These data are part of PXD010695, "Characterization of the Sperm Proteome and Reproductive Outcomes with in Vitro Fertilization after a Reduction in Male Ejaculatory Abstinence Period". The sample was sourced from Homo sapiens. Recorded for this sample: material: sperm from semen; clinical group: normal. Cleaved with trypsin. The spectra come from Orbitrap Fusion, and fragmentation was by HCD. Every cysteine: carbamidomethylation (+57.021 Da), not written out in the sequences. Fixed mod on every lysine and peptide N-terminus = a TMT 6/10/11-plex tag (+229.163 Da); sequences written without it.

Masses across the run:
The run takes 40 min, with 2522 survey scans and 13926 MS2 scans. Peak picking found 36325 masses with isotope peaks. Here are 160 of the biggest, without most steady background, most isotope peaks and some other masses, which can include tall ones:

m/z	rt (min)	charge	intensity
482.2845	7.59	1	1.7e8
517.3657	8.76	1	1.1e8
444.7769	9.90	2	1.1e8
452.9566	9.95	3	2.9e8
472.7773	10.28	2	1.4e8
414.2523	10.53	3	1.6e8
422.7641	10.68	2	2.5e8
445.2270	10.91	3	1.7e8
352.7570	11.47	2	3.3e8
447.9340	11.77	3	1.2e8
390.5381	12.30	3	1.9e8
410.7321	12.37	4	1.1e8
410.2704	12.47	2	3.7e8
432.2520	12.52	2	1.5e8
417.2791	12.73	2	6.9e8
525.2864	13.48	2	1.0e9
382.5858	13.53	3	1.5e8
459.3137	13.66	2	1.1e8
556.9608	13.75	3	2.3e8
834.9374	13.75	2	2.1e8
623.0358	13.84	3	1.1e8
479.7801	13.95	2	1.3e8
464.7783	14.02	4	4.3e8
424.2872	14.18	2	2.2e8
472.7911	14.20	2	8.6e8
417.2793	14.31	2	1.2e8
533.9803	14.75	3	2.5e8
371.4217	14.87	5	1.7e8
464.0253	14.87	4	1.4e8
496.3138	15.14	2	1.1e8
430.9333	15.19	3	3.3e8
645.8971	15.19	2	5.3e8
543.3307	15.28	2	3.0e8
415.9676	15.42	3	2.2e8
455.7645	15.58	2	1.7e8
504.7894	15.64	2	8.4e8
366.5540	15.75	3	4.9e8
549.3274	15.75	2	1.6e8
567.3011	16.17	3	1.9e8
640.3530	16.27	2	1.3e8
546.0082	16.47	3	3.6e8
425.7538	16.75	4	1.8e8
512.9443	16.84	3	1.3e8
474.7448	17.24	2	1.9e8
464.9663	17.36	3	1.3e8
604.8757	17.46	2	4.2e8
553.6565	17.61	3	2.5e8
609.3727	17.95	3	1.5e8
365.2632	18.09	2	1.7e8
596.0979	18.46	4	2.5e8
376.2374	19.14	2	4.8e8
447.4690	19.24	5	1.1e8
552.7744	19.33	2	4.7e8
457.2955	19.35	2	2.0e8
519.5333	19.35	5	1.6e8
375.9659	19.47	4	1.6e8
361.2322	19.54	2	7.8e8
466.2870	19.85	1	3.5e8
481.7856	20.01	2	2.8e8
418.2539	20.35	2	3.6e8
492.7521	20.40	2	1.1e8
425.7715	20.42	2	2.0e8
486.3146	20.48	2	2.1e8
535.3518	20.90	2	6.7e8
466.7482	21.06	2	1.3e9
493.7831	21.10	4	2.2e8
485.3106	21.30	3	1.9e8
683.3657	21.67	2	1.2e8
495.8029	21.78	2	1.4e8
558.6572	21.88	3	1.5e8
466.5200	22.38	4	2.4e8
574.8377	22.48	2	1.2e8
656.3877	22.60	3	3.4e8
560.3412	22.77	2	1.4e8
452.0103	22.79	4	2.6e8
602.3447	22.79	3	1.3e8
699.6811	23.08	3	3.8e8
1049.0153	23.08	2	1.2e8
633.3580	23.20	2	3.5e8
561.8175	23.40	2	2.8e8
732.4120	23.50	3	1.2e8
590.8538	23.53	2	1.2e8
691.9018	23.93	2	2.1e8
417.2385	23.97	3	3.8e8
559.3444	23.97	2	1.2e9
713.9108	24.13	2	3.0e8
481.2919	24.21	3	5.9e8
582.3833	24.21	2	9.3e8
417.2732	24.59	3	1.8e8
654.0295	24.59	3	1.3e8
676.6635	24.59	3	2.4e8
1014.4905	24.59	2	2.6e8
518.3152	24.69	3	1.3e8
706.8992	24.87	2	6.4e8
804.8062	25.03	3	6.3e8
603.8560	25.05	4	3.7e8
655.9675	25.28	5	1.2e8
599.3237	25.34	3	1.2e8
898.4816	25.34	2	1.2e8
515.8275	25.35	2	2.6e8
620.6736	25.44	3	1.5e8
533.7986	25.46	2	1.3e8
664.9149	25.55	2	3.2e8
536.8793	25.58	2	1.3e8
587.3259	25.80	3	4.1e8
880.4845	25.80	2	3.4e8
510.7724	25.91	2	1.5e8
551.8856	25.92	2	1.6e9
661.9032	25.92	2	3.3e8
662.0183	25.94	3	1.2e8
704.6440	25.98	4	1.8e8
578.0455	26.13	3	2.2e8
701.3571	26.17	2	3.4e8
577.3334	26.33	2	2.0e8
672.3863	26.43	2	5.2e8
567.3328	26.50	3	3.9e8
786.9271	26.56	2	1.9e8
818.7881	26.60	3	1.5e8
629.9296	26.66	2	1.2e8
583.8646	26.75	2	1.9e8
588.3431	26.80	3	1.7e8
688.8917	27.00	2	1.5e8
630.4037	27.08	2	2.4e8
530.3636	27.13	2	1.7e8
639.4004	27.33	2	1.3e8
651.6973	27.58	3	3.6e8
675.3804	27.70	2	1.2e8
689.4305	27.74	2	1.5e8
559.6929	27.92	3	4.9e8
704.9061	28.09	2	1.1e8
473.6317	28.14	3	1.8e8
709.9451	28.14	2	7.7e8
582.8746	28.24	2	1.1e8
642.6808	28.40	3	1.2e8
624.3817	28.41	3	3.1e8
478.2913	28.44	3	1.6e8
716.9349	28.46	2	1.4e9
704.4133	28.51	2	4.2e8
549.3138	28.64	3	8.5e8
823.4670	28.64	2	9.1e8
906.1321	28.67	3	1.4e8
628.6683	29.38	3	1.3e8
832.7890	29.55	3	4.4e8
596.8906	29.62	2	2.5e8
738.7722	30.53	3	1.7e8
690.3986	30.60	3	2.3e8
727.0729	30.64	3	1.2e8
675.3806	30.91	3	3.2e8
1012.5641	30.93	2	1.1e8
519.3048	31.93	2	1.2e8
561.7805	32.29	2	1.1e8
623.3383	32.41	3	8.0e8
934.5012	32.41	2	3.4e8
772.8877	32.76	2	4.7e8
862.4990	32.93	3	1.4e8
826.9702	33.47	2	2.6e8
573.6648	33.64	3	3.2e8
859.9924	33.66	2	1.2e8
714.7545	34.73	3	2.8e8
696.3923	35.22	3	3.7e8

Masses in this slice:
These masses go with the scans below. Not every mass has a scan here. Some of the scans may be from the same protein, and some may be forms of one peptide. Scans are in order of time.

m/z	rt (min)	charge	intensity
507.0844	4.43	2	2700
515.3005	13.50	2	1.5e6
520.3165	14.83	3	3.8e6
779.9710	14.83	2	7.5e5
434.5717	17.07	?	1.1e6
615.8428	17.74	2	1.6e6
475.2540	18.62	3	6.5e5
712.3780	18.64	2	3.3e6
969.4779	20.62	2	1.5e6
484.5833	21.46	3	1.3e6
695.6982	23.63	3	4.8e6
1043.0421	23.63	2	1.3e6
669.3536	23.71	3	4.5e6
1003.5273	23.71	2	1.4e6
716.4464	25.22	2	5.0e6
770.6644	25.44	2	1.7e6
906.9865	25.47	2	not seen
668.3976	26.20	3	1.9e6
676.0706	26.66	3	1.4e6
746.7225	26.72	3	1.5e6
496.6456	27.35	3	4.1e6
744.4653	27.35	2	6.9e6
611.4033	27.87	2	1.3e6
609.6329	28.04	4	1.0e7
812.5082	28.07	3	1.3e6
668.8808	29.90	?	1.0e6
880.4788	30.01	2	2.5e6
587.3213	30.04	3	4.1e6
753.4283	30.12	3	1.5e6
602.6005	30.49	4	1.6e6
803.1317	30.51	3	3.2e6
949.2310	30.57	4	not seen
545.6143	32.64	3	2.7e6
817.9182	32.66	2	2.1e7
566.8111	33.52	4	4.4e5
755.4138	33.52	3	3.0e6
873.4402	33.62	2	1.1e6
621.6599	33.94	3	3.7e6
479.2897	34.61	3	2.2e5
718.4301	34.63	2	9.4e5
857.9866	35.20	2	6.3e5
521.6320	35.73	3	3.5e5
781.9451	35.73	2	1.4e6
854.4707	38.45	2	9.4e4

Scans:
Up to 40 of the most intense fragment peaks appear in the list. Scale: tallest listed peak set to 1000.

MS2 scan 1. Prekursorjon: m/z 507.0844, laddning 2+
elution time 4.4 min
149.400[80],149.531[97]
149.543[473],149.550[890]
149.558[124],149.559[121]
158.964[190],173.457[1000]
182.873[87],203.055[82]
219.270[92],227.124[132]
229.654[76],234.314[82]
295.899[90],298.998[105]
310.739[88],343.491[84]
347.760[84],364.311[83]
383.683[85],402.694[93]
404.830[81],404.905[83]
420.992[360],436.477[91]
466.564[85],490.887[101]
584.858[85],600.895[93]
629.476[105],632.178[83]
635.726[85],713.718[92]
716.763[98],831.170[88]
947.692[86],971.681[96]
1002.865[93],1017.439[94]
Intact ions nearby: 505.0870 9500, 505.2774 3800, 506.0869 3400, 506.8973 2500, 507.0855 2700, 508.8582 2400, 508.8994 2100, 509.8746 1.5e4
Labelled peaks: no assignments
Rank 1: no reliable match

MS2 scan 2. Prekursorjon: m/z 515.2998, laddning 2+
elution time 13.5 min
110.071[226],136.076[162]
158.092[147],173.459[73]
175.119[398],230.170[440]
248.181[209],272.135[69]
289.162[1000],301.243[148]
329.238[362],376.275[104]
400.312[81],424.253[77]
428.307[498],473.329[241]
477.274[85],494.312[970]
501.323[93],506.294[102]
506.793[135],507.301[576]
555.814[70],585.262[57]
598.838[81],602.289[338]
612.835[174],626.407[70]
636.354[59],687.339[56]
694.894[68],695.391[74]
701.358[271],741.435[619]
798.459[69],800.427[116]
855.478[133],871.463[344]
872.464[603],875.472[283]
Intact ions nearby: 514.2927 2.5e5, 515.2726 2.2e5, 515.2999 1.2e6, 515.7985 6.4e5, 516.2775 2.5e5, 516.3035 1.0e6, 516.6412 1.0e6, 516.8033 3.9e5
Labelled peaks:
ion	m/z
y1	175.119
y3	289.162
y6	602.289
y7	701.358
b1	329.238
b2	428.307
b4	626.407
b5	741.435
b6	798.459
b7	855.478
y1-NH3	158.092
y3-NH3	272.135
y6-NH3	585.262
a1	301.243
a2	400.312
precursor-H2O(2+)	506.294
intact tag	230.170
Rank 1: VVPTDGGR (confidence 98%)
Source protein: Triacylglycerol hydrolase DDHD2 (DDHD2, O94830)

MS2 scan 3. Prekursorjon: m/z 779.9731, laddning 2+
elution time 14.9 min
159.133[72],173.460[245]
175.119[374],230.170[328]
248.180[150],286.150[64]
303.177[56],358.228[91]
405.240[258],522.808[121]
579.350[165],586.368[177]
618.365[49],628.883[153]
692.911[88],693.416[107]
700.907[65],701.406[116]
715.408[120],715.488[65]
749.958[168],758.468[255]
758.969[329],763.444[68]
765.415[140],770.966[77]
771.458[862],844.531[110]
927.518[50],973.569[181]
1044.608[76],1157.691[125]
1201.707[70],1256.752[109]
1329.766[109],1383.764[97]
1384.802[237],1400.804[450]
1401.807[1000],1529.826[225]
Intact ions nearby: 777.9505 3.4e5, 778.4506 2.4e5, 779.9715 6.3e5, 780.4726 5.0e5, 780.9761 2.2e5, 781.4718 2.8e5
Labelled peaks:
ion	m/z
y1	175.119
y2	303.177
y5	586.368
y6	715.408
y8	1201.707
b1	358.228
b2	715.488
b3	844.531
b4	973.569
b5	1044.608
b5(2+)	522.808
b6	1157.691
b6(2+)	579.350
b7	1256.752
b7(2+)	628.883
b8	1384.802
b8(2+)	692.911
y2-NH3	286.150
precursor-H2O(2+)	770.966
precursor-NH3(2+)	771.458
intact tag	230.170
b8(2+) iso1	693.416
Rank 1: QKEEALVQR (confidence 99%)
Source protein: Hsp90 co-chaperone Cdc37-like 1 (CDC37L1, Q7L3B6)

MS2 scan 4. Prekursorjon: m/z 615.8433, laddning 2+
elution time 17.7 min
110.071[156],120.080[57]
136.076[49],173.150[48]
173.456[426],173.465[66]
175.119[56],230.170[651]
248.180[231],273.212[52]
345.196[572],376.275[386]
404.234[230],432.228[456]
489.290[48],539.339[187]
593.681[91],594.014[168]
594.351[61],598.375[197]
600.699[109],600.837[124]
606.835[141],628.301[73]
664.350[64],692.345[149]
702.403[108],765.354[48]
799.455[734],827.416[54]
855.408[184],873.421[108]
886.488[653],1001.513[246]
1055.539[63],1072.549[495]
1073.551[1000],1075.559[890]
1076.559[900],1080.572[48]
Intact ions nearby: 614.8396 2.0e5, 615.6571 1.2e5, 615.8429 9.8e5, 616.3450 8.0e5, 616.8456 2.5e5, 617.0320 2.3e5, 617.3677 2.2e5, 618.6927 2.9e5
Labelled peaks: no assignments
Rank 1: unassigned

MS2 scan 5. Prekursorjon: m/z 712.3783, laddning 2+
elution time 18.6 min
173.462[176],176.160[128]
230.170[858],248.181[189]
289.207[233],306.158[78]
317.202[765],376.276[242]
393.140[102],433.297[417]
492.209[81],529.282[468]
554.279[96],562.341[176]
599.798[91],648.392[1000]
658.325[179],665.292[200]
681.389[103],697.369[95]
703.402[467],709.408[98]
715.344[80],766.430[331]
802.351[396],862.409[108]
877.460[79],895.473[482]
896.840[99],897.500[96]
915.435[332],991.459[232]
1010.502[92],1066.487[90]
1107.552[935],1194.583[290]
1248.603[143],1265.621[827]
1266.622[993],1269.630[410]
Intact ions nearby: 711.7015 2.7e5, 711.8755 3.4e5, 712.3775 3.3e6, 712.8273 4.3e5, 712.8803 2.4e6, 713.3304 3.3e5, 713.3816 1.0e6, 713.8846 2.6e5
Labelled peaks:
ion	m/z
y1	376.276
y2	433.297
y3	562.341
y4	709.408
y5	766.430
y6	895.473
y7	1010.502
y8	1107.552
y8(2+)	554.279
b1	317.202
b3	529.282
b4	658.325
b5	715.344
b6	862.409
b7	991.459
y6-H2O	877.460
a1	289.207
intact tag	230.170
Rank 1: SPDEGFEGK (confidence 99%)
Source protein: Glutamate carboxypeptidase 2 (FOLH1, Q04609) (or a close relative)

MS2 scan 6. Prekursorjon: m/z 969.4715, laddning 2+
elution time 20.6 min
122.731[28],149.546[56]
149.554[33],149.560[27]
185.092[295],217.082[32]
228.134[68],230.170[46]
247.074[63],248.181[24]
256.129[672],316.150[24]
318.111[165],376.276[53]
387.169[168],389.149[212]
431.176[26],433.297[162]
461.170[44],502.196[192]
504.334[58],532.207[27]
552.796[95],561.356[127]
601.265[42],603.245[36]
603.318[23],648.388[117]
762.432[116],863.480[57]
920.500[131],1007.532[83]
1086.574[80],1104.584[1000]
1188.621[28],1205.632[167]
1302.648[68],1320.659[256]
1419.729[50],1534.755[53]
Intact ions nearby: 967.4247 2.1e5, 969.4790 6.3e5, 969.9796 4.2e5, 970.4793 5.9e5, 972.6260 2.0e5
Labelled peaks: no assignments
Rank 1: unidentified

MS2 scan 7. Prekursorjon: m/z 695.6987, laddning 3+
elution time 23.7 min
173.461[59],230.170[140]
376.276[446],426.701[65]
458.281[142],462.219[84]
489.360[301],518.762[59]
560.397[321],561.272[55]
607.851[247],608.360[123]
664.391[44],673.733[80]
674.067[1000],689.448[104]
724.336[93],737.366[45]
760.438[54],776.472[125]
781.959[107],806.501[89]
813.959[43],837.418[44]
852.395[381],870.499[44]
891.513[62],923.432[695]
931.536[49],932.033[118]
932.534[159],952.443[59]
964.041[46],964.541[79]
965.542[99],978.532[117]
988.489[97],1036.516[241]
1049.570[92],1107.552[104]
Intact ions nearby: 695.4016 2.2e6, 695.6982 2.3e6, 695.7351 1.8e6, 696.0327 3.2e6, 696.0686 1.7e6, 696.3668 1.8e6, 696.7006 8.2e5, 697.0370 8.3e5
Labelled peaks:
ion	m/z
y1	376.276
y2	489.360
y3	560.397
y5	776.472
y7	978.532
y8	1049.570
b4	737.366
b5	852.395
b6	923.432
b7	1036.516
b8	1107.552
intact tag	230.170
Rank 1: NYTEDAIASDSEAIK (confidence 99%)
Source protein: Proteasome subunit alpha-type 8 (PSMA8, Q8TAA3)

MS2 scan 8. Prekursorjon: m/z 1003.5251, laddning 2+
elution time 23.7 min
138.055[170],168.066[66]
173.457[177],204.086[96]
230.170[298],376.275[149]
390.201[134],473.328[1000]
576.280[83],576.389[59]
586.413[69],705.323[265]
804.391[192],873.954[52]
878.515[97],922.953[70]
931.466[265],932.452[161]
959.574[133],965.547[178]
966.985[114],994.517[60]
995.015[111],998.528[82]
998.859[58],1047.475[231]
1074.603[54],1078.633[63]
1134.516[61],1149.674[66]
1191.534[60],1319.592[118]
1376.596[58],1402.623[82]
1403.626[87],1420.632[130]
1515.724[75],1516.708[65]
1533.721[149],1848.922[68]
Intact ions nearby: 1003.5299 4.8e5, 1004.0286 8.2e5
Labelled peaks:
ion	m/z
y1	376.275
y2	473.328
y3	586.413
y7	959.574
y8	1074.603
b1	390.201
b2	576.280
b3	705.323
b4	804.391
b5	932.452
b6	1047.475
b7	1134.516
b8	1191.534
b9	1319.592
b10	1420.632
b11	1533.721
b10-H2O	1402.623
b11-H2O	1515.724
b11-NH3	1516.708
precursor-H2O(2+)	994.517
precursor-NH3(2+)	995.015
intact tag	230.170
b10-H2O iso1	1403.626
Rank 1: CWEVQDSGQTIPK (confidence 99%)
Source protein: mRNA export factor RAE1 (RAE1, P78406)

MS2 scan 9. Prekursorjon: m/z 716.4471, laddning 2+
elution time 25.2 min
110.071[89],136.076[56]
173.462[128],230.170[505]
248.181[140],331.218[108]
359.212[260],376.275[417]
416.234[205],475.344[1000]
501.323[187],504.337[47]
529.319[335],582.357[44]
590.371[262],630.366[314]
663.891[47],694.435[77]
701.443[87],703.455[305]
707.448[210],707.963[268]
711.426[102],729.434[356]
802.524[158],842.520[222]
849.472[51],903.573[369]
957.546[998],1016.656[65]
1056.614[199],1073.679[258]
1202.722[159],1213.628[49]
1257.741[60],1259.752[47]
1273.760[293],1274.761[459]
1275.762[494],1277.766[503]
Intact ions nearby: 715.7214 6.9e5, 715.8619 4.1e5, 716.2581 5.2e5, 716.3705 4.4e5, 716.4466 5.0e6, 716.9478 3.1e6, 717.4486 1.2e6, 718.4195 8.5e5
Labelled peaks:
ion	m/z
y1	376.275
y2	475.344
y3	590.371
y4	703.455
y5	802.524
y6	903.573
y7	1016.656
y8	1073.679
b1	359.212
b2	416.234
b3	529.319
b4	630.366
b5	729.434
b6	842.520
b7	957.546
b8	1056.614
b5-H2O	711.426
a1	331.218
a3	501.323
a5	701.443
intact tag	230.170
Rank 1: EGITVIDVK (confidence 99%)
Source protein: Protein FAM78A (FAM78A, Q5JUQ0)

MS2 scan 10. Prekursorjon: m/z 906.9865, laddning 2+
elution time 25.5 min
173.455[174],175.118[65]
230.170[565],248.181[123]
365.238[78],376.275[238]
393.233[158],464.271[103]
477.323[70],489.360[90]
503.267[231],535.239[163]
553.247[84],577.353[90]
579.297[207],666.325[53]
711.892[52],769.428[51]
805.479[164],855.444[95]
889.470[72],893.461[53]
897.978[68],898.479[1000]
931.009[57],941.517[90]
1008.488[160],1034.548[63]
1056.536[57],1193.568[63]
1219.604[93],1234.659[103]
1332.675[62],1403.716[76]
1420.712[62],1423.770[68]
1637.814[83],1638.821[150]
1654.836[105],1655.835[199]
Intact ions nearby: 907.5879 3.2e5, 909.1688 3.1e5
Labelled peaks:
ion	m/z
y1	376.275
y2	489.360
y5	805.479
y7	1034.548
y9	1234.659
y11	1420.712
b1	393.233
b2	464.271
b3	579.297
b4	666.325
b6	893.461
b7	1008.488
b9	1193.568
y10-NH3	1332.675
y11-NH3	1403.716
a1	365.238
precursor-H2O(2+)	897.978
precursor-NH3(2+)	898.479
intact tag	230.170
Rank 1: YADSLNDANMLK (confidence 99%)
Source protein: Unconventional myosin-Vc (MYO5C, Q9NQX4)

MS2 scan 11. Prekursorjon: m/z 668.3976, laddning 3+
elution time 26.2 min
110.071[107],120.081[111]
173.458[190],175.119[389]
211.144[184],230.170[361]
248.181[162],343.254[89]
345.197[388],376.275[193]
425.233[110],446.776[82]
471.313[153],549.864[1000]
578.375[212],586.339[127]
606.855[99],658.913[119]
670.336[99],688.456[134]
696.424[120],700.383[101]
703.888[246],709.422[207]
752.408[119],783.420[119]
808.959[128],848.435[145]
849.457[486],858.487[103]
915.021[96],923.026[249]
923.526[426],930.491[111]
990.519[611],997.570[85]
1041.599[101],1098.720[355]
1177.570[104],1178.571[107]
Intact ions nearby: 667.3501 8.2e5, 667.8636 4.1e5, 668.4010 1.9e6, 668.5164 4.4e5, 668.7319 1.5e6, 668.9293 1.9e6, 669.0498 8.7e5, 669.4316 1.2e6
Labelled peaks:
ion	m/z
y1	175.119
y8(2+)	578.375
y10(2+)	709.422
b1	343.254
b2	471.313
b3	586.339
b5	848.435
b8(2+)	703.888
b9(2+)	752.408
b10(2+)	808.959
b11(2+)	858.487
imm. F	120.081
intact tag	230.170
Rank 1: LQDFDKSNPIVLR (confidence 99%)
Source protein: Glutamate carboxypeptidase 2 (FOLH1, Q04609)
Probably mixed in: DPNNLFMVR (2+, m/z 667.86): b4 670.336, b5 783.420, b6 930.491, y8 990.519

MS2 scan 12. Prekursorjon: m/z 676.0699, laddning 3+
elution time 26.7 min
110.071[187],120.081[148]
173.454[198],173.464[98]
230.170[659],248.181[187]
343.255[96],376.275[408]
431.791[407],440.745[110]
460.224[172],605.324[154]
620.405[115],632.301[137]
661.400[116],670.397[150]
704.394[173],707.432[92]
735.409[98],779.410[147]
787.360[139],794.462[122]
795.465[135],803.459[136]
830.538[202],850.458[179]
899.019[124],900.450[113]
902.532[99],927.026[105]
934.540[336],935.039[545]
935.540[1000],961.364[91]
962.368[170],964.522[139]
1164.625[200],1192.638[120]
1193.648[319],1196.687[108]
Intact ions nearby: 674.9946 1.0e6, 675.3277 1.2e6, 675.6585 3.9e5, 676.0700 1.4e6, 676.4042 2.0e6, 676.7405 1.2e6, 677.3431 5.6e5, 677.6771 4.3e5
Labelled peaks:
ion	m/z
y1	376.275
y3(2+)	431.791
b3	605.324
b4	704.394
b5	803.459
b6	902.532
b8	1164.625
precursor-NH3(3+)	670.397
imm. F	120.081
intact tag	230.170
Rank 1: NFNVVVFDKEK (confidence 99%)
Source protein: Protein disulfide-isomerase-like protein of the testis (PDILT, Q8N807)

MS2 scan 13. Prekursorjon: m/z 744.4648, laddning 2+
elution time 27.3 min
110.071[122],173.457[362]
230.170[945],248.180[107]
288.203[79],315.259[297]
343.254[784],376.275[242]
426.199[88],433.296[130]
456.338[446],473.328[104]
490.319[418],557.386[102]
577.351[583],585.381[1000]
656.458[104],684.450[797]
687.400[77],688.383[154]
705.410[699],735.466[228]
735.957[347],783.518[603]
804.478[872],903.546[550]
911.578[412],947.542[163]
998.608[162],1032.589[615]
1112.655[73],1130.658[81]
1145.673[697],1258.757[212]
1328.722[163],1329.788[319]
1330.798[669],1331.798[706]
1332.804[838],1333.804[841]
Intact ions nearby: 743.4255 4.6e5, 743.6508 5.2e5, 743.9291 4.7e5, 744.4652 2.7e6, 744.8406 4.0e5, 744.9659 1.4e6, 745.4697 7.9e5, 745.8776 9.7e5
Labelled peaks:
ion	m/z
y1	376.275
y2	433.296
y3	490.319
y4	577.351
y5	705.410
y6	804.478
y7	903.546
y8	1032.589
y9	1145.673
b1	343.254
b2	456.338
b3	585.381
b4	684.450
b5	783.518
b6	911.578
b7	998.608
b9	1112.655
y5-H2O	687.400
y5-NH3	688.383
a1	315.259
a3	557.386
a4	656.458
precursor-NH3(2+)	735.957
intact tag	230.170
Rank 1: LLEVVQSGGK (confidence 99%)
Source protein: Proteasome subunit alpha-type 8 (PSMA8, Q8TAA3) (or a close relative)

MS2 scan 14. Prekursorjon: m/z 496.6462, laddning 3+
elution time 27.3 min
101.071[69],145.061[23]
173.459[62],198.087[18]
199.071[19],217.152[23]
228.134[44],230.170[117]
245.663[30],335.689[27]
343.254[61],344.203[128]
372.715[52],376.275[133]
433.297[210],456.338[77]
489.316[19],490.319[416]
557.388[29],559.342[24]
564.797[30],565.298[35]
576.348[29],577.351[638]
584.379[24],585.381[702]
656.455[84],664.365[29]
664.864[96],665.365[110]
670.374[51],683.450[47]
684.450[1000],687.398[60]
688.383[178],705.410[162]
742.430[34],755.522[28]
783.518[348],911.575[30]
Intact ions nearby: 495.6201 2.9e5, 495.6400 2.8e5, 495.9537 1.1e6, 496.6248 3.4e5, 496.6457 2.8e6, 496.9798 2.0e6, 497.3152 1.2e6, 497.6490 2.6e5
Same neutral mass as scan 13, in a different charge state and at about the same time. Shared peaks include scan 13's b4, b5, b6, y1, y2, y3, y4 and y5.
Labelled peaks:
ion	m/z
y1	376.275
y2	433.297
y2(2+)	217.152
y3	490.319
y3(2+)	245.663
y4	577.351
y5	705.410
b1	343.254
b2	456.338
b3	585.381
b4	684.450
b5	783.518
b6	911.575
y4-H2O	559.342
y5-H2O	687.398
y5-NH3	688.383
y5-H2O(2+)	344.203
a3	557.388
a4	656.455
a5	755.522
int(SG)	145.061
int(VQ)	228.134
imm. Q	101.071
intact tag	230.170
Rank 1: LLEVVQSGGK (confidence 99%)
Source protein: Proteasome subunit alpha-type 8 (PSMA8, Q8TAA3) (or a close relative)

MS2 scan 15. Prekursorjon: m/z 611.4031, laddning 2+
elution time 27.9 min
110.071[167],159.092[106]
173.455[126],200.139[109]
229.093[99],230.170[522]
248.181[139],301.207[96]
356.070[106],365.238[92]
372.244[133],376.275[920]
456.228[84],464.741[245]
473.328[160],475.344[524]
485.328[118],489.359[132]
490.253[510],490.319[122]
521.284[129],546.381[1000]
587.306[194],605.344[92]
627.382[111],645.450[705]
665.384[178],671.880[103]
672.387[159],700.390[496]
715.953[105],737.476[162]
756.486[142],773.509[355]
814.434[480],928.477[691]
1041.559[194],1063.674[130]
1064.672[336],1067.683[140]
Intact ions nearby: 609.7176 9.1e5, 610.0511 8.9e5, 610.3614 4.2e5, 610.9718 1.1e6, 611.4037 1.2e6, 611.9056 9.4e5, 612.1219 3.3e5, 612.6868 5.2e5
Labelled peaks:
ion	m/z
y1	376.275
y2	489.359
y4	737.476
b1	301.207
b2	372.244
b3	485.328
intact tag	230.170
Rank 1: AAITFLK (confidence 90%)
Source protein: von Willebrand factor A domain-containing protein 5A (VWA5A, O00534)

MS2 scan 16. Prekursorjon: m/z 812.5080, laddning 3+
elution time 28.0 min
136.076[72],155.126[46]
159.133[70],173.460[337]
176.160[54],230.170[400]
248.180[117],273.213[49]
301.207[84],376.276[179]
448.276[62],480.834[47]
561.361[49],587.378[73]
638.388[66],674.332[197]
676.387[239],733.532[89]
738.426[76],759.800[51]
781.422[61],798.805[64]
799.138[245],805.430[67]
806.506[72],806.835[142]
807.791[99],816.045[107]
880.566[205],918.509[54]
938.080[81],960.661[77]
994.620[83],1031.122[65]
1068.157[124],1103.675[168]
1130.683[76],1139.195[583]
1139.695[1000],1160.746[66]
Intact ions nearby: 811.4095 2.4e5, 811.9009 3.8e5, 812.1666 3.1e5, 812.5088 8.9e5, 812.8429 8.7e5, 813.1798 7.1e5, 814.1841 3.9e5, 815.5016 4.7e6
Labelled peaks:
ion	m/z
y1	376.276
y2	733.532
y4	960.661
y4(2+)	480.834
y6	1160.746
y8(2+)	816.045
y9(2+)	880.566
y10(2+)	938.080
y11(2+)	994.620
y12(2+)	1068.157
b1	301.207
b2	448.276
b3	561.361
b4	676.387
b5	805.430
b6	918.509
b7(2+)	638.388
b9(2+)	738.426
a1	273.213
precursor-H2O(3+)	806.506
precursor-NH3(3+)	806.835
intact tag	230.170
Rank 1: AFLDELKAENIKK (confidence 99%)
Source protein: Glutamate carboxypeptidase 2 (FOLH1, Q04609)

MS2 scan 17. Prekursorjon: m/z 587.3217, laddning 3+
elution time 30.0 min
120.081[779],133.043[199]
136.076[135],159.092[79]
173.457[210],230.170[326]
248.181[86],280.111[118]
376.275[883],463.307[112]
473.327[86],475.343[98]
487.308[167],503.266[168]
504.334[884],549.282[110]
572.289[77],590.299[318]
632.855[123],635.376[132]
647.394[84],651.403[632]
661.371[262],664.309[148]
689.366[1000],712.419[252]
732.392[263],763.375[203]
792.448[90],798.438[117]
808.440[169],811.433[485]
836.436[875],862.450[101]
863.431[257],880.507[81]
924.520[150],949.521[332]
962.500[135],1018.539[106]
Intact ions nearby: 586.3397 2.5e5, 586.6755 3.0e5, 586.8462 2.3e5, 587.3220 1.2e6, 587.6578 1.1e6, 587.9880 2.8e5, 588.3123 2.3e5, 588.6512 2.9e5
Labelled peaks:
ion	m/z
y1	376.275
y2	504.334
y3	651.403
y4	811.433
y5	924.520
b3	503.266
b4	590.299
b5	689.366
b6	836.436
b7	949.521
y2-NH3	487.308
b4-H2O	572.289
a5	661.371
a6	808.440
imm. F	120.081
imm. C(cam)	133.043
intact tag	230.170
Rank 1: TGDSVFLCFQK (confidence 99%)
Source protein: Ras-related protein Rab-28 (RAB28, P51157)

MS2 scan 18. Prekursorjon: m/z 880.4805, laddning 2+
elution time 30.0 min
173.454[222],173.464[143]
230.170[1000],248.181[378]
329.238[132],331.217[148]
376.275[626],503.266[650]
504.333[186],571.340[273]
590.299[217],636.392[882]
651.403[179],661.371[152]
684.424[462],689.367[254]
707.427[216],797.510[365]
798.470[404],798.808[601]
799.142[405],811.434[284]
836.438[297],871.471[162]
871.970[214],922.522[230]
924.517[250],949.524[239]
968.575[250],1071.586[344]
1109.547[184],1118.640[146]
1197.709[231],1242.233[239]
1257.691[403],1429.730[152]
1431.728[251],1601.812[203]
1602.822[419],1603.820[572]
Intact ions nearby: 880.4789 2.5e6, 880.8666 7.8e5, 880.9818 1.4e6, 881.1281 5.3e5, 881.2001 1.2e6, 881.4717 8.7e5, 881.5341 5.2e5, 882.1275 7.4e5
Same neutral mass as scan 17, at another charge and at about the same time. The peaks in common include that scan's b5, b6, b7, y1, y2, y3, y4 and y5.
Labelled peaks:
ion	m/z
y1	376.275
y2	504.333
y3	651.403
y4	811.434
y5	924.517
y6	1071.586
y8	1257.691
y10	1429.730
b1	331.217
b3	503.266
b4	590.299
b5	689.367
b6	836.438
b7	949.524
b8	1109.547
a5	661.371
precursor-H2O(2+)	871.471
precursor-NH3(2+)	871.970
intact tag	230.170
Rank 1: TGDSVFLCFQK (confidence 99%)
Source protein: Ras-related protein Rab-28 (RAB28, P51157)

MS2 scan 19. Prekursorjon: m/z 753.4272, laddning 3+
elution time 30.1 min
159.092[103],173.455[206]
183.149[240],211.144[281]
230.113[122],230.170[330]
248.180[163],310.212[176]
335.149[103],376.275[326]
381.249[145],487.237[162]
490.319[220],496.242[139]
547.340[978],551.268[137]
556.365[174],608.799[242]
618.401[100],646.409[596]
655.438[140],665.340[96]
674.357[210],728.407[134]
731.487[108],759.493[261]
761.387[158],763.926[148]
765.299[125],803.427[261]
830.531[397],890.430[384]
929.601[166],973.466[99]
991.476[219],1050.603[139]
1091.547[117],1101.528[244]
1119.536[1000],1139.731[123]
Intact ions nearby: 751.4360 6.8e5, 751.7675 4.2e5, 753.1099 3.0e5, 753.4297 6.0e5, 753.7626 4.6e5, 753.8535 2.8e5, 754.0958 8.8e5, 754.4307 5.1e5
Labelled peaks:
ion	m/z
y1	376.275
y2	490.319
y3	547.340
y4	646.409
y5	759.493
y6	830.531
y7	929.601
y9	1139.731
b4	674.357
b5	761.387
b6	890.430
b7	991.476
b8	1119.536
b7-H2O	973.466
b8-H2O	1101.528
a8	1091.547
int(PL-CO)	183.149
int(PL)	211.144
int(TQ)	230.113
int(PLV)	310.212
int(PLVA)	381.249
intact tag	230.170
Rank 1: VSEESETQPLVALVGNK (confidence 99%)
Source protein: Ras-related protein Rab-28 (RAB28, P51157)

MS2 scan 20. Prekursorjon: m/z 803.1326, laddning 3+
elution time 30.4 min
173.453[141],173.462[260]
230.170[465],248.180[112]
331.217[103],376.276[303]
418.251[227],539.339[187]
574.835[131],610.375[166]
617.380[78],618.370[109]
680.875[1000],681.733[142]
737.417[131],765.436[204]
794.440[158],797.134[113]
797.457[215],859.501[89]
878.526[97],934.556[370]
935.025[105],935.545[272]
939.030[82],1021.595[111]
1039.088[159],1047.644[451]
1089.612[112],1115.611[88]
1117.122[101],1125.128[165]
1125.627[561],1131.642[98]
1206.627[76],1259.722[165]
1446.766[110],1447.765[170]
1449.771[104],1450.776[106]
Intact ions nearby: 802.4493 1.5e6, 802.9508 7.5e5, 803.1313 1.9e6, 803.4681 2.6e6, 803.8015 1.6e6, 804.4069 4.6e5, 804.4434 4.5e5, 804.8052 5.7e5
Labelled peaks:
ion	m/z
y1	376.276
y2	539.339
y3	610.375
y6	934.556
y7	1047.644
y9	1259.722
y14(2+)	939.030
y16(2+)	1039.088
b1	331.217
b2	418.251
b4	618.370
b5	765.436
b6	878.526
b8(2+)	574.835
b10(2+)	680.875
b11(2+)	737.417
b15(2+)	935.025
b8-NH3	1131.642
precursor-H2O(3+)	797.134
precursor-NH3(3+)	797.457
intact tag	230.170
Rank 1: TSLSFLNRPDLPNLAYK (confidence 99%)
Source protein: Palmitoyl-protein thioesterase ABHD10, mitochondrial (ABHD10, Q9NUJ1)

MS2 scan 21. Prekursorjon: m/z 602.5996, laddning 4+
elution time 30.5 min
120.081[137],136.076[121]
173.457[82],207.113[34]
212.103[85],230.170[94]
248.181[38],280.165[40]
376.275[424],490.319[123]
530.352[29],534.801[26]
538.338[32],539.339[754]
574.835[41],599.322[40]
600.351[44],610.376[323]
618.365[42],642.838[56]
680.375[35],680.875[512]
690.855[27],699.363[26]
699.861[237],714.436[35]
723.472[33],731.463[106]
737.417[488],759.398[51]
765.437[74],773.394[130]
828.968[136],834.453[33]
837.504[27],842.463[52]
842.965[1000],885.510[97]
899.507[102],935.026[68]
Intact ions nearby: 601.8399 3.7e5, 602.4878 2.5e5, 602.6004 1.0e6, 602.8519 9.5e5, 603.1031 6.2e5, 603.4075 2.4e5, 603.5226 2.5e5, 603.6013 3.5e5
Same neutral mass as scan 20, in a different charge state and at about the same time. Shared peaks include that scan's b5, b8(2+), b10(2+), b11(2+), b15(2+), y1, y2 and y3.
Labelled peaks:
ion	m/z
y1	376.275
y2	539.339
y3	610.376
y5	837.504
b4	618.365
b5	765.437
b8(2+)	574.835
b10(2+)	680.875
b11(2+)	737.417
b13(2+)	842.965
b14(2+)	899.507
b15(2+)	935.026
b4-H2O	600.351
b13-NH3(2+)	834.453
int(PN)	212.103
imm. F	120.081
imm. Y	136.076
intact tag	230.170
Rank 1: TSLSFLNRPDLPNLAYK (confidence 99%)
Source protein: Palmitoyl-protein thioesterase ABHD10, mitochondrial (ABHD10, Q9NUJ1)

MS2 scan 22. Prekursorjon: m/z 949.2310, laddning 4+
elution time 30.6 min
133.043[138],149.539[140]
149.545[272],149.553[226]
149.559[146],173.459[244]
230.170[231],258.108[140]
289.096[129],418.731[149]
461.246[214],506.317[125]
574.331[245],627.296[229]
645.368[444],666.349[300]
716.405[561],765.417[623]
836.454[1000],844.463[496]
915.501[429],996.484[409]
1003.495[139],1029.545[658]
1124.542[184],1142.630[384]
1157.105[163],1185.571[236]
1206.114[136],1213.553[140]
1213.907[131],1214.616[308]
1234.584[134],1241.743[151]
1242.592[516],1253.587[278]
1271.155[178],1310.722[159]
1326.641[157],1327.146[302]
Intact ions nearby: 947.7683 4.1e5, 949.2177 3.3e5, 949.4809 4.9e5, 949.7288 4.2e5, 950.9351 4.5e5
Labelled peaks:
ion	m/z
y4	461.246
y5	574.331
y6	645.368
y7	716.405
y8	844.463
y9	915.501
y10	1029.545
y11	1142.630
y13	1310.722
y20(2+)	1157.105
y21(2+)	1214.616
y22(2+)	1271.155
b2	506.317
b3	666.349
b4	765.417
b5	836.454
b6	996.484
b7	1124.542
b8	1253.587
b16(2+)	1185.571
b17(2+)	1242.592
b19(2+)	1326.641
y21-NH3(2+)	1206.114
int(QE)	258.108
int(CQ)	289.096
imm. C(cam)	133.043
intact tag	230.170
b19(2+) iso1	1327.146
Rank 1: IYCVACQELDSDVDKDNPALNAQAALSQAR (confidence 99%)
Source protein: Protein ZNRD2 (ZNRD2, O60232)

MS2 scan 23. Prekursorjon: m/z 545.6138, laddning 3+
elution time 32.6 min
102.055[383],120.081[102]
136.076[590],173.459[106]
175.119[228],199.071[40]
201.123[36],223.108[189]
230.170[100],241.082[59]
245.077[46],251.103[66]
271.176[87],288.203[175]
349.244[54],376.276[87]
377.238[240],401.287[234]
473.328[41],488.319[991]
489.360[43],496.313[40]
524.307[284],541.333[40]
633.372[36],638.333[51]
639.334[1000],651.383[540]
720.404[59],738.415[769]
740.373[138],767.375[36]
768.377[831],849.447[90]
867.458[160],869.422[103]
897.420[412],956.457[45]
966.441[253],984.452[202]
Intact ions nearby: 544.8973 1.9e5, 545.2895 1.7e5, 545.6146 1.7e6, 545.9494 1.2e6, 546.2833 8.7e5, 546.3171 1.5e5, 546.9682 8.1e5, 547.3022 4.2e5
Labelled peaks:
ion	m/z
y1	175.119
y2	288.203
y3	401.287
y4	488.319
y5	651.383
y6	738.415
y7	867.458
b1	377.238
b2	524.307
b3	639.334
b4	768.377
b5	897.420
b6	984.452
y2-NH3	271.176
y5-H2O	633.372
y6-H2O	720.404
y7-H2O	849.447
b6-H2O	966.441
a1	349.244
a2	496.313
a5	869.422
a6	956.457
int(SL)	201.123
int(SY-CO)	223.108
int(DE)	245.077
int(SY)	251.103
imm. E	102.055
imm. F	120.081
imm. Y	136.076
intact tag	230.170
Rank 1: FFDEESYSLLR (confidence 99%)
Source protein: Translocon-associated protein subunit delta (SSR4, P51571)

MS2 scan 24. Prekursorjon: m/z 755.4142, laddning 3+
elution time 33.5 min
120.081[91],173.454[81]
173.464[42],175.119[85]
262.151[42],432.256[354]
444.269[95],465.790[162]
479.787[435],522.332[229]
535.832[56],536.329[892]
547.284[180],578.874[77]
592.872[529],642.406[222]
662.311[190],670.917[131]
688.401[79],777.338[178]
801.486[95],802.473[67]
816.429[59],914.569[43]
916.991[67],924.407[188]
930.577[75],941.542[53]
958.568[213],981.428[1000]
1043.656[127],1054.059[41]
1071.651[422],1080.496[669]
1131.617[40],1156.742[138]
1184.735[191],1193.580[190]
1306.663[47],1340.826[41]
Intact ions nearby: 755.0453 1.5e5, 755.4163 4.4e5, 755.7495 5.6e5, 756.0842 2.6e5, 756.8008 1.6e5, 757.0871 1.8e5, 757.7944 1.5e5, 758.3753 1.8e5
Labelled peaks:
ion	m/z
y1	175.119
y2	262.151
y4	432.256
y5	547.284
y6	662.311
y7	777.338
y8	924.407
y9	981.428
y10	1080.496
y11	1193.580
y12	1306.663
b6(2+)	444.269
b7	958.568
b7(2+)	479.787
b8	1071.651
b8(2+)	536.329
b9	1184.735
b9(2+)	592.872
b10(2+)	642.406
b11	1340.826
b11(2+)	670.917
b15(2+)	916.991
b7-NH3	941.542
a7	930.577
a8	1043.656
a9	1156.742
imm. F	120.081
Rank 1: RPFGISALIVGFDDDGISR (confidence 99%)
Source protein: Proteasome subunit alpha-type 8 (PSMA8, Q8TAA3)

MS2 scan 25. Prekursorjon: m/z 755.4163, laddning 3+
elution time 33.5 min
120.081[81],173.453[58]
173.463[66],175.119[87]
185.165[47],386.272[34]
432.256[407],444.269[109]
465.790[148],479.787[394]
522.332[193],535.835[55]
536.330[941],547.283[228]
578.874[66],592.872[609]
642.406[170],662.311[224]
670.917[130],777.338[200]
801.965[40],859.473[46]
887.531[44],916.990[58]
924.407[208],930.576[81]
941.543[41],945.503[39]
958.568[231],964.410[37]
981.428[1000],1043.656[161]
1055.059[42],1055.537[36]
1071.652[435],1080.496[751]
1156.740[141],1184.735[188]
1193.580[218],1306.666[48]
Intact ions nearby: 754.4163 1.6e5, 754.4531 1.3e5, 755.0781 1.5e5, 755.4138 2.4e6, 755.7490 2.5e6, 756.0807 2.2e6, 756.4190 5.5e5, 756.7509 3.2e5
The same precursor as scan 24 and at about the same time. The peaks in common include scan 24's y5, y6, y7, y8, y9, y10, y11 and y12.
Labelled peaks:
ion	m/z
y1	175.119
y4	432.256
y5	547.283
y6	662.311
y7	777.338
y8	924.407
y9	981.428
y10	1080.496
y11	1193.580
y12	1306.666
b1	386.272
b6	887.531
b6(2+)	444.269
b7	958.568
b7(2+)	479.787
b8	1071.652
b8(2+)	536.330
b9	1184.735
b9(2+)	592.872
b10(2+)	642.406
b11(2+)	670.917
b13(2+)	801.965
b14(2+)	859.473
b15(2+)	916.990
b16(2+)	945.503
y9-NH3	964.410
b7-NH3	941.543
a7	930.576
a8	1043.656
a9	1156.740
imm. F	120.081
Rank 1: RPFGISALIVGFDDDGISR (confidence 99%)
Source protein: Proteasome subunit alpha-type 8 (PSMA8, Q8TAA3)

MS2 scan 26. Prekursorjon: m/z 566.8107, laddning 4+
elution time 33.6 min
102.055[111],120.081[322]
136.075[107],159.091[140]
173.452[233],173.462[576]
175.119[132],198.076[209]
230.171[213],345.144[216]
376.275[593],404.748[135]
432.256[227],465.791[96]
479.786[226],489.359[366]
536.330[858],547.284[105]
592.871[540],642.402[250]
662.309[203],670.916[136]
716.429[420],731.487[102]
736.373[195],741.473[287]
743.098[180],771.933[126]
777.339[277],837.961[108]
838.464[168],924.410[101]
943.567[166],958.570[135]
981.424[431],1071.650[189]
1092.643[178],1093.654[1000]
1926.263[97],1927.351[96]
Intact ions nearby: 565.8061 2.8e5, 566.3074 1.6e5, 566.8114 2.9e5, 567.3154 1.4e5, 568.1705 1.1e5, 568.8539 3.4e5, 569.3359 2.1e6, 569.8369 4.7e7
Same neutral mass as scan 24, at another charge and at about the same time. Shared peaks include scan 24's b11(2+), y1, y4, y5, y6, y7, y8 and y9.
Labelled peaks:
ion	m/z
y1	175.119
y4	432.256
y5	547.284
y6	662.309
y7	777.339
y8	924.410
y9	981.424
b7	958.570
b7(2+)	479.786
b8	1071.650
b8(2+)	536.330
b9(2+)	592.871
b10(2+)	642.402
b11(2+)	670.916
imm. F	120.081
intact tag	230.171
Rank 1: RPFGISALIVGFDDDGISR (confidence 99%)
Source protein: Proteasome subunit alpha-type 8 (PSMA8, Q8TAA3)

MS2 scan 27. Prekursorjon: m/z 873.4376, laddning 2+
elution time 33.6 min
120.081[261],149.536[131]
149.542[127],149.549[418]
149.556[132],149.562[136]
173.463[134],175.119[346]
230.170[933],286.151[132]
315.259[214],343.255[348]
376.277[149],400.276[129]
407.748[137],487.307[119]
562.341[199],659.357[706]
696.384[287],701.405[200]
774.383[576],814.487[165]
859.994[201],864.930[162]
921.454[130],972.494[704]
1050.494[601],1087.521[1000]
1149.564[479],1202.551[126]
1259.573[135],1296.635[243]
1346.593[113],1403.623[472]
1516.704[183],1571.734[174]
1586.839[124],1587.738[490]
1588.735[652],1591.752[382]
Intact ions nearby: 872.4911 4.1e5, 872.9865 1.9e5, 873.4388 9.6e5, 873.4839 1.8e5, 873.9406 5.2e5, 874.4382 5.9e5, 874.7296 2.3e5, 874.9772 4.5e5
Labelled peaks:
ion	m/z
y1	175.119
y5	696.384
y7	972.494
y8	1087.521
y9	1202.551
y10	1259.573
y11	1346.593
y12	1403.623
b1	343.255
b2	400.276
b3	487.307
b5	659.357
b6	774.383
b7	921.454
b8	1050.494
b9	1149.564
b10	1296.635
y2-NH3	286.151
a1	315.259
precursor-NH3(2+)	864.930
imm. F	120.081
intact tag	230.170
Rank 1: LGSGN(+0.98)DFEVFFQR (confidence 99%)
Source protein: Glutamate carboxypeptidase 2 (FOLH1, Q04609) (or a close relative)

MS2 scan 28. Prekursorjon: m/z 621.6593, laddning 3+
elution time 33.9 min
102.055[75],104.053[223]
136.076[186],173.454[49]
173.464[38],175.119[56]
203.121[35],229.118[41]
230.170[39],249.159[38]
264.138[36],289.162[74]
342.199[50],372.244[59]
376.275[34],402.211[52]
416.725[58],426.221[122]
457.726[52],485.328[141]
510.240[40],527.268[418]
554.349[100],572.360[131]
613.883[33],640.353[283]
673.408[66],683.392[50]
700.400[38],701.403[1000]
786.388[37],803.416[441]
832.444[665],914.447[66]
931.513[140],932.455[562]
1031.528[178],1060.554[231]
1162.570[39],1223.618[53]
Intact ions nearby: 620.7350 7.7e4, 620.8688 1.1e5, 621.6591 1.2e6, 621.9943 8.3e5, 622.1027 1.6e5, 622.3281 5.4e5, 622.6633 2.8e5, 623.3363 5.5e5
Labelled peaks:
ion	m/z
y1	175.119
y2	289.162
y3	426.221
y4	527.268
y4(2+)	264.138
y5	640.353
y6	803.416
y6(2+)	402.211
y7	932.455
y8	1031.528
y9	1162.570
b2	372.244
b3	485.328
b4	572.360
b5	701.403
b6	832.444
b7	931.513
b8	1060.554
b9	1223.618
y4-NH3	510.240
y6-NH3	786.388
y7-H2O	914.447
y7-H2O(2+)	457.726
b4-H2O	554.349
b5-H2O	683.392
a5	673.408
int(VE)	229.118
imm. E	102.055
imm. M	104.053
imm. Y	136.076
intact tag	230.170
Rank 1: AALSEMVEYITHNR (confidence 99%)
Source protein: Serine/threonine-protein phosphatase 2A 56 kDa regulatory subunit gamma isoform (PPP2R5C, Q13362)

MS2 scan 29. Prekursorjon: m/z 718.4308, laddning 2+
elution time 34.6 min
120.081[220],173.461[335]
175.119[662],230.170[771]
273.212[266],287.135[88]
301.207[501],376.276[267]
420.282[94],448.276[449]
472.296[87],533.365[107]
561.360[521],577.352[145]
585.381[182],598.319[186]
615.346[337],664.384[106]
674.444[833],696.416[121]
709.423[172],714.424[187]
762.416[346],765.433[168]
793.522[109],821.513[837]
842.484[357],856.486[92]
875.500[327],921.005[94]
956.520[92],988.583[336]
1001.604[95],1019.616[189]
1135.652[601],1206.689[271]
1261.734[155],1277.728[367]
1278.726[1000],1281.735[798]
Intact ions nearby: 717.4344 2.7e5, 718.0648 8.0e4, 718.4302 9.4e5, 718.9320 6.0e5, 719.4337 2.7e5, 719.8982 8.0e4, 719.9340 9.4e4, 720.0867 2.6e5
Labelled peaks:
ion	m/z
y1	175.119
y5	615.346
y6	762.416
y7	875.500
y8	988.583
y9	1135.652
b1	301.207
b2	448.276
b3	561.360
b4	674.444
b5	821.513
b7	1019.616
b9	1261.734
y2-NH3	287.135
y5-NH3	598.319
b7-H2O	1001.604
a1	273.212
a2	420.282
a3	533.365
a5	793.522
precursor-H2O(2+)	709.423
imm. F	120.081
intact tag	230.170
Rank 1: AFLLFPTIER (confidence 99%)
Source protein: Lipid droplet-associated hydrolase (LDAH, Q9H6V9)

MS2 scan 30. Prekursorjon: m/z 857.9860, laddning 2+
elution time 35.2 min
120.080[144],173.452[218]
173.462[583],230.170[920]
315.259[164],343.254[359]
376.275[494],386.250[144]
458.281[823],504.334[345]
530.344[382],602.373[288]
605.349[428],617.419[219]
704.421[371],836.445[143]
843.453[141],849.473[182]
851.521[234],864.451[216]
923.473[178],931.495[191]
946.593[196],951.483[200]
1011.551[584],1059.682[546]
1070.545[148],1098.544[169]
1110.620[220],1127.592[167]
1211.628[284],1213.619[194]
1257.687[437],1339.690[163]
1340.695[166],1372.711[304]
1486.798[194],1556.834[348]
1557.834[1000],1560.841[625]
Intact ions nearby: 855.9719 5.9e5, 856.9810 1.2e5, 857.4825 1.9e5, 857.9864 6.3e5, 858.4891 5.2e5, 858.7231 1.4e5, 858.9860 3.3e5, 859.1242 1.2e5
Labelled peaks:
ion	m/z
y1	376.275
y2	504.334
y3	617.419
y5	851.521
y6	1011.551
y7	1110.620
y8	1257.687
y9	1372.711
b1	343.254
b2	458.281
b3	605.349
b4	704.421
b5	864.451
b6	951.483
b7	1098.544
b8	1211.628
b9	1339.690
a1	315.259
precursor-NH3(2+)	849.473
imm. F	120.080
intact tag	230.170
b9 iso1	1340.695
Rank 1: LDFVCSFLQK (confidence 99%)
Source protein: Nuclear mitotic apparatus protein 1 (NUMA1, Q14980)

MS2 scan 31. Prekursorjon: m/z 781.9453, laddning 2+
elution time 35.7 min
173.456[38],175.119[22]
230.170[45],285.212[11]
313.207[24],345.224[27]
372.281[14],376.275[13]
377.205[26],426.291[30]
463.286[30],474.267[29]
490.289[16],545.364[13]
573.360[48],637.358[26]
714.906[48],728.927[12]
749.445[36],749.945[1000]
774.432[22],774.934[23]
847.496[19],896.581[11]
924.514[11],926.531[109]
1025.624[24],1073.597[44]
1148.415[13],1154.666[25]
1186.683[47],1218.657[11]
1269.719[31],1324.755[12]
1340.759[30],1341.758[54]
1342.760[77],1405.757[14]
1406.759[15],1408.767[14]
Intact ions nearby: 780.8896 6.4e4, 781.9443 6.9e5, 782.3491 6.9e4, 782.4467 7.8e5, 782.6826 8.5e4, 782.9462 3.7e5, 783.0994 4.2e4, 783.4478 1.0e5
Labelled peaks:
ion	m/z
y1	175.119
y3	345.224
y4	474.267
y8	926.531
y9	1073.597
y10	1186.683
b1	377.205
b2	490.289
b3	637.358
b5	847.496
b8	1218.657
b2-CH4SO	426.291
b3-CH4SO	573.360
b6-CH4SO	896.581
b7-CH4SO	1025.624
b8-CH4SO	1154.666
precursor-CH4SO(2+)	749.945
intact tag	230.170
Rank 1: M(+15.99)LFPLLEELGR (confidence 99%)
Source protein: Protein disulfide-isomerase-like protein of the testis (PDILT, Q8N807)

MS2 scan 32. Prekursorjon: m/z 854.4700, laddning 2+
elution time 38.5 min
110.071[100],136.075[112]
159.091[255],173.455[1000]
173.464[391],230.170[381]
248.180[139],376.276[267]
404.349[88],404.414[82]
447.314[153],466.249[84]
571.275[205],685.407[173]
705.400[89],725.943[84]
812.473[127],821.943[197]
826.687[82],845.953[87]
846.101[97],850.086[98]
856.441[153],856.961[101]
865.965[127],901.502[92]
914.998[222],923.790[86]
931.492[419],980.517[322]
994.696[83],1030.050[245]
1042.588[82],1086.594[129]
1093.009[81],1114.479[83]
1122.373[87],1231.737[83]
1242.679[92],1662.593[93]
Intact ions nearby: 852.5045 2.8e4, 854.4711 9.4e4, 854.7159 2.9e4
Labelled peaks: no assignments
Rank 1: unidentified

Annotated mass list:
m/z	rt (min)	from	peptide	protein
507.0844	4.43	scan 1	not assigned	-
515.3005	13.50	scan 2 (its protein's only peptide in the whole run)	VVPTDGGR	DDHD2 (rests on one peptide)
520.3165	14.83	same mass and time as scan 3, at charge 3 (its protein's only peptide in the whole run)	QKEEALVQR	CDC37L1 (rests on one peptide)
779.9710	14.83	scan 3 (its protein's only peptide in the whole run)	QKEEALVQR	CDC37L1 (rests on one peptide)
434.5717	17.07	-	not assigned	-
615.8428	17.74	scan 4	not assigned	-
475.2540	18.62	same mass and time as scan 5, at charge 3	SPDEGFEGK	FOLH1 (or a close relative)
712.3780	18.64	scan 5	SPDEGFEGK	FOLH1 (or a close relative)
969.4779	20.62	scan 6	not assigned	-
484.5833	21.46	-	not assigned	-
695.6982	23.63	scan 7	NYTEDAIASDSEAIK	PSMA8
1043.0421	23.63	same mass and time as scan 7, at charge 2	NYTEDAIASDSEAIK	PSMA8
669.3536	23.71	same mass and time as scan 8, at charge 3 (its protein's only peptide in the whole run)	CWEVQDSGQTIPK	RAE1 (rests on one peptide)
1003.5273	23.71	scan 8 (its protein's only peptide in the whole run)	CWEVQDSGQTIPK	RAE1 (rests on one peptide)
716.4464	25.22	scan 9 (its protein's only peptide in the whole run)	EGITVIDVK	FAM78A (rests on one peptide)
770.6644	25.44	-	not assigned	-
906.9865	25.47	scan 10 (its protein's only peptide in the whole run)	YADSLNDANMLK	MYO5C (rests on one peptide)
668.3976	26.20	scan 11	LQDFDKSNPIVLR	FOLH1
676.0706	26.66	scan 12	NFNVVVFDKEK	PDILT
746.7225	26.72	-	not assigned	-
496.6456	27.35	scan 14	LLEVVQSGGK	PSMA8 (or a close relative)
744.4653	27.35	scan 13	LLEVVQSGGK	PSMA8 (or a close relative)
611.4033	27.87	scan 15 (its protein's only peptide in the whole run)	AAITFLK	VWA5A (rests on one peptide)
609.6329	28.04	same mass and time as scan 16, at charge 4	AFLDELKAENIKK	FOLH1
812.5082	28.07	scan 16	AFLDELKAENIKK	FOLH1
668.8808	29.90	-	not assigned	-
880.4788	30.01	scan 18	TGDSVFLCFQK	RAB28
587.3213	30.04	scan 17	TGDSVFLCFQK	RAB28
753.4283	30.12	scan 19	VSEESETQPLVALVGNK	RAB28
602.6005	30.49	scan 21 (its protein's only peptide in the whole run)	TSLSFLNRPDLPNLAYK	ABHD10 (rests on one peptide)
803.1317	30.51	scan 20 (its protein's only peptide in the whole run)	TSLSFLNRPDLPNLAYK	ABHD10 (rests on one peptide)
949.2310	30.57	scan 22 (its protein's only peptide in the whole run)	IYCVACQELDSDVDKDNPALNAQAALSQAR	ZNRD2 (rests on one peptide)
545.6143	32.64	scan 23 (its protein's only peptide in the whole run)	FFDEESYSLLR	SSR4 (rests on one peptide)
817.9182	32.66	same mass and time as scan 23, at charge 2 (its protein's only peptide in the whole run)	FFDEESYSLLR	SSR4 (rests on one peptide)
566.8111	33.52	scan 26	RPFGISALIVGFDDDGISR	PSMA8
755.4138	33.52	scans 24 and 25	RPFGISALIVGFDDDGISR	PSMA8
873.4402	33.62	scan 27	LGSGN(+0.98)DFEVFFQR	FOLH1 (or a close relative)
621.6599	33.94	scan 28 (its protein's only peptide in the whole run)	AALSEMVEYITHNR	PPP2R5C (rests on one peptide)
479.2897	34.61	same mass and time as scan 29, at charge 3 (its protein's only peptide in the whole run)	AFLLFPTIER	LDAH (rests on one peptide)
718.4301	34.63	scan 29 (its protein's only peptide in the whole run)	AFLLFPTIER	LDAH (rests on one peptide)
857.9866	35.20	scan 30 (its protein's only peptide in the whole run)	LDFVCSFLQK	NUMA1 (rests on one peptide)
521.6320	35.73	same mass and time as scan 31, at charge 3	M(+15.99)LFPLLEELGR	PDILT
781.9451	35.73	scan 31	M(+15.99)LFPLLEELGR	PDILT
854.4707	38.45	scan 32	not assigned	-

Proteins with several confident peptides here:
- Scans 5, 11, 16 and 27: 4 peptides of Glutamate carboxypeptidase 2 (FOLH1, Q04609). These scans cover residues 60-72, 483-491, 515-527 and 650-662 of its 750 residues. 2 of the peptides could also come from a close relative.
- Scans 7, 13, 14, 24, 25 and 26: 3 peptides of Proteasome subunit alpha-type 8 (PSMA8, Q8TAA3). These scans cover residues 133-151, 183-197 and 203-212 of its 256 residues. 1 of the peptides could also come from a close relative.
- Scans 12 and 31: 2 peptides of Protein disulfide-isomerase-like protein of the testis (PDILT, Q8N807). These scans cover residues 396-406 and 422-432 of its 584 residues.
- Scans 17, 18 and 19: 2 peptides of Ras-related protein Rab-28 (RAB28, P51157). These scans cover residues 114-130 and 162-172 of its 221 residues.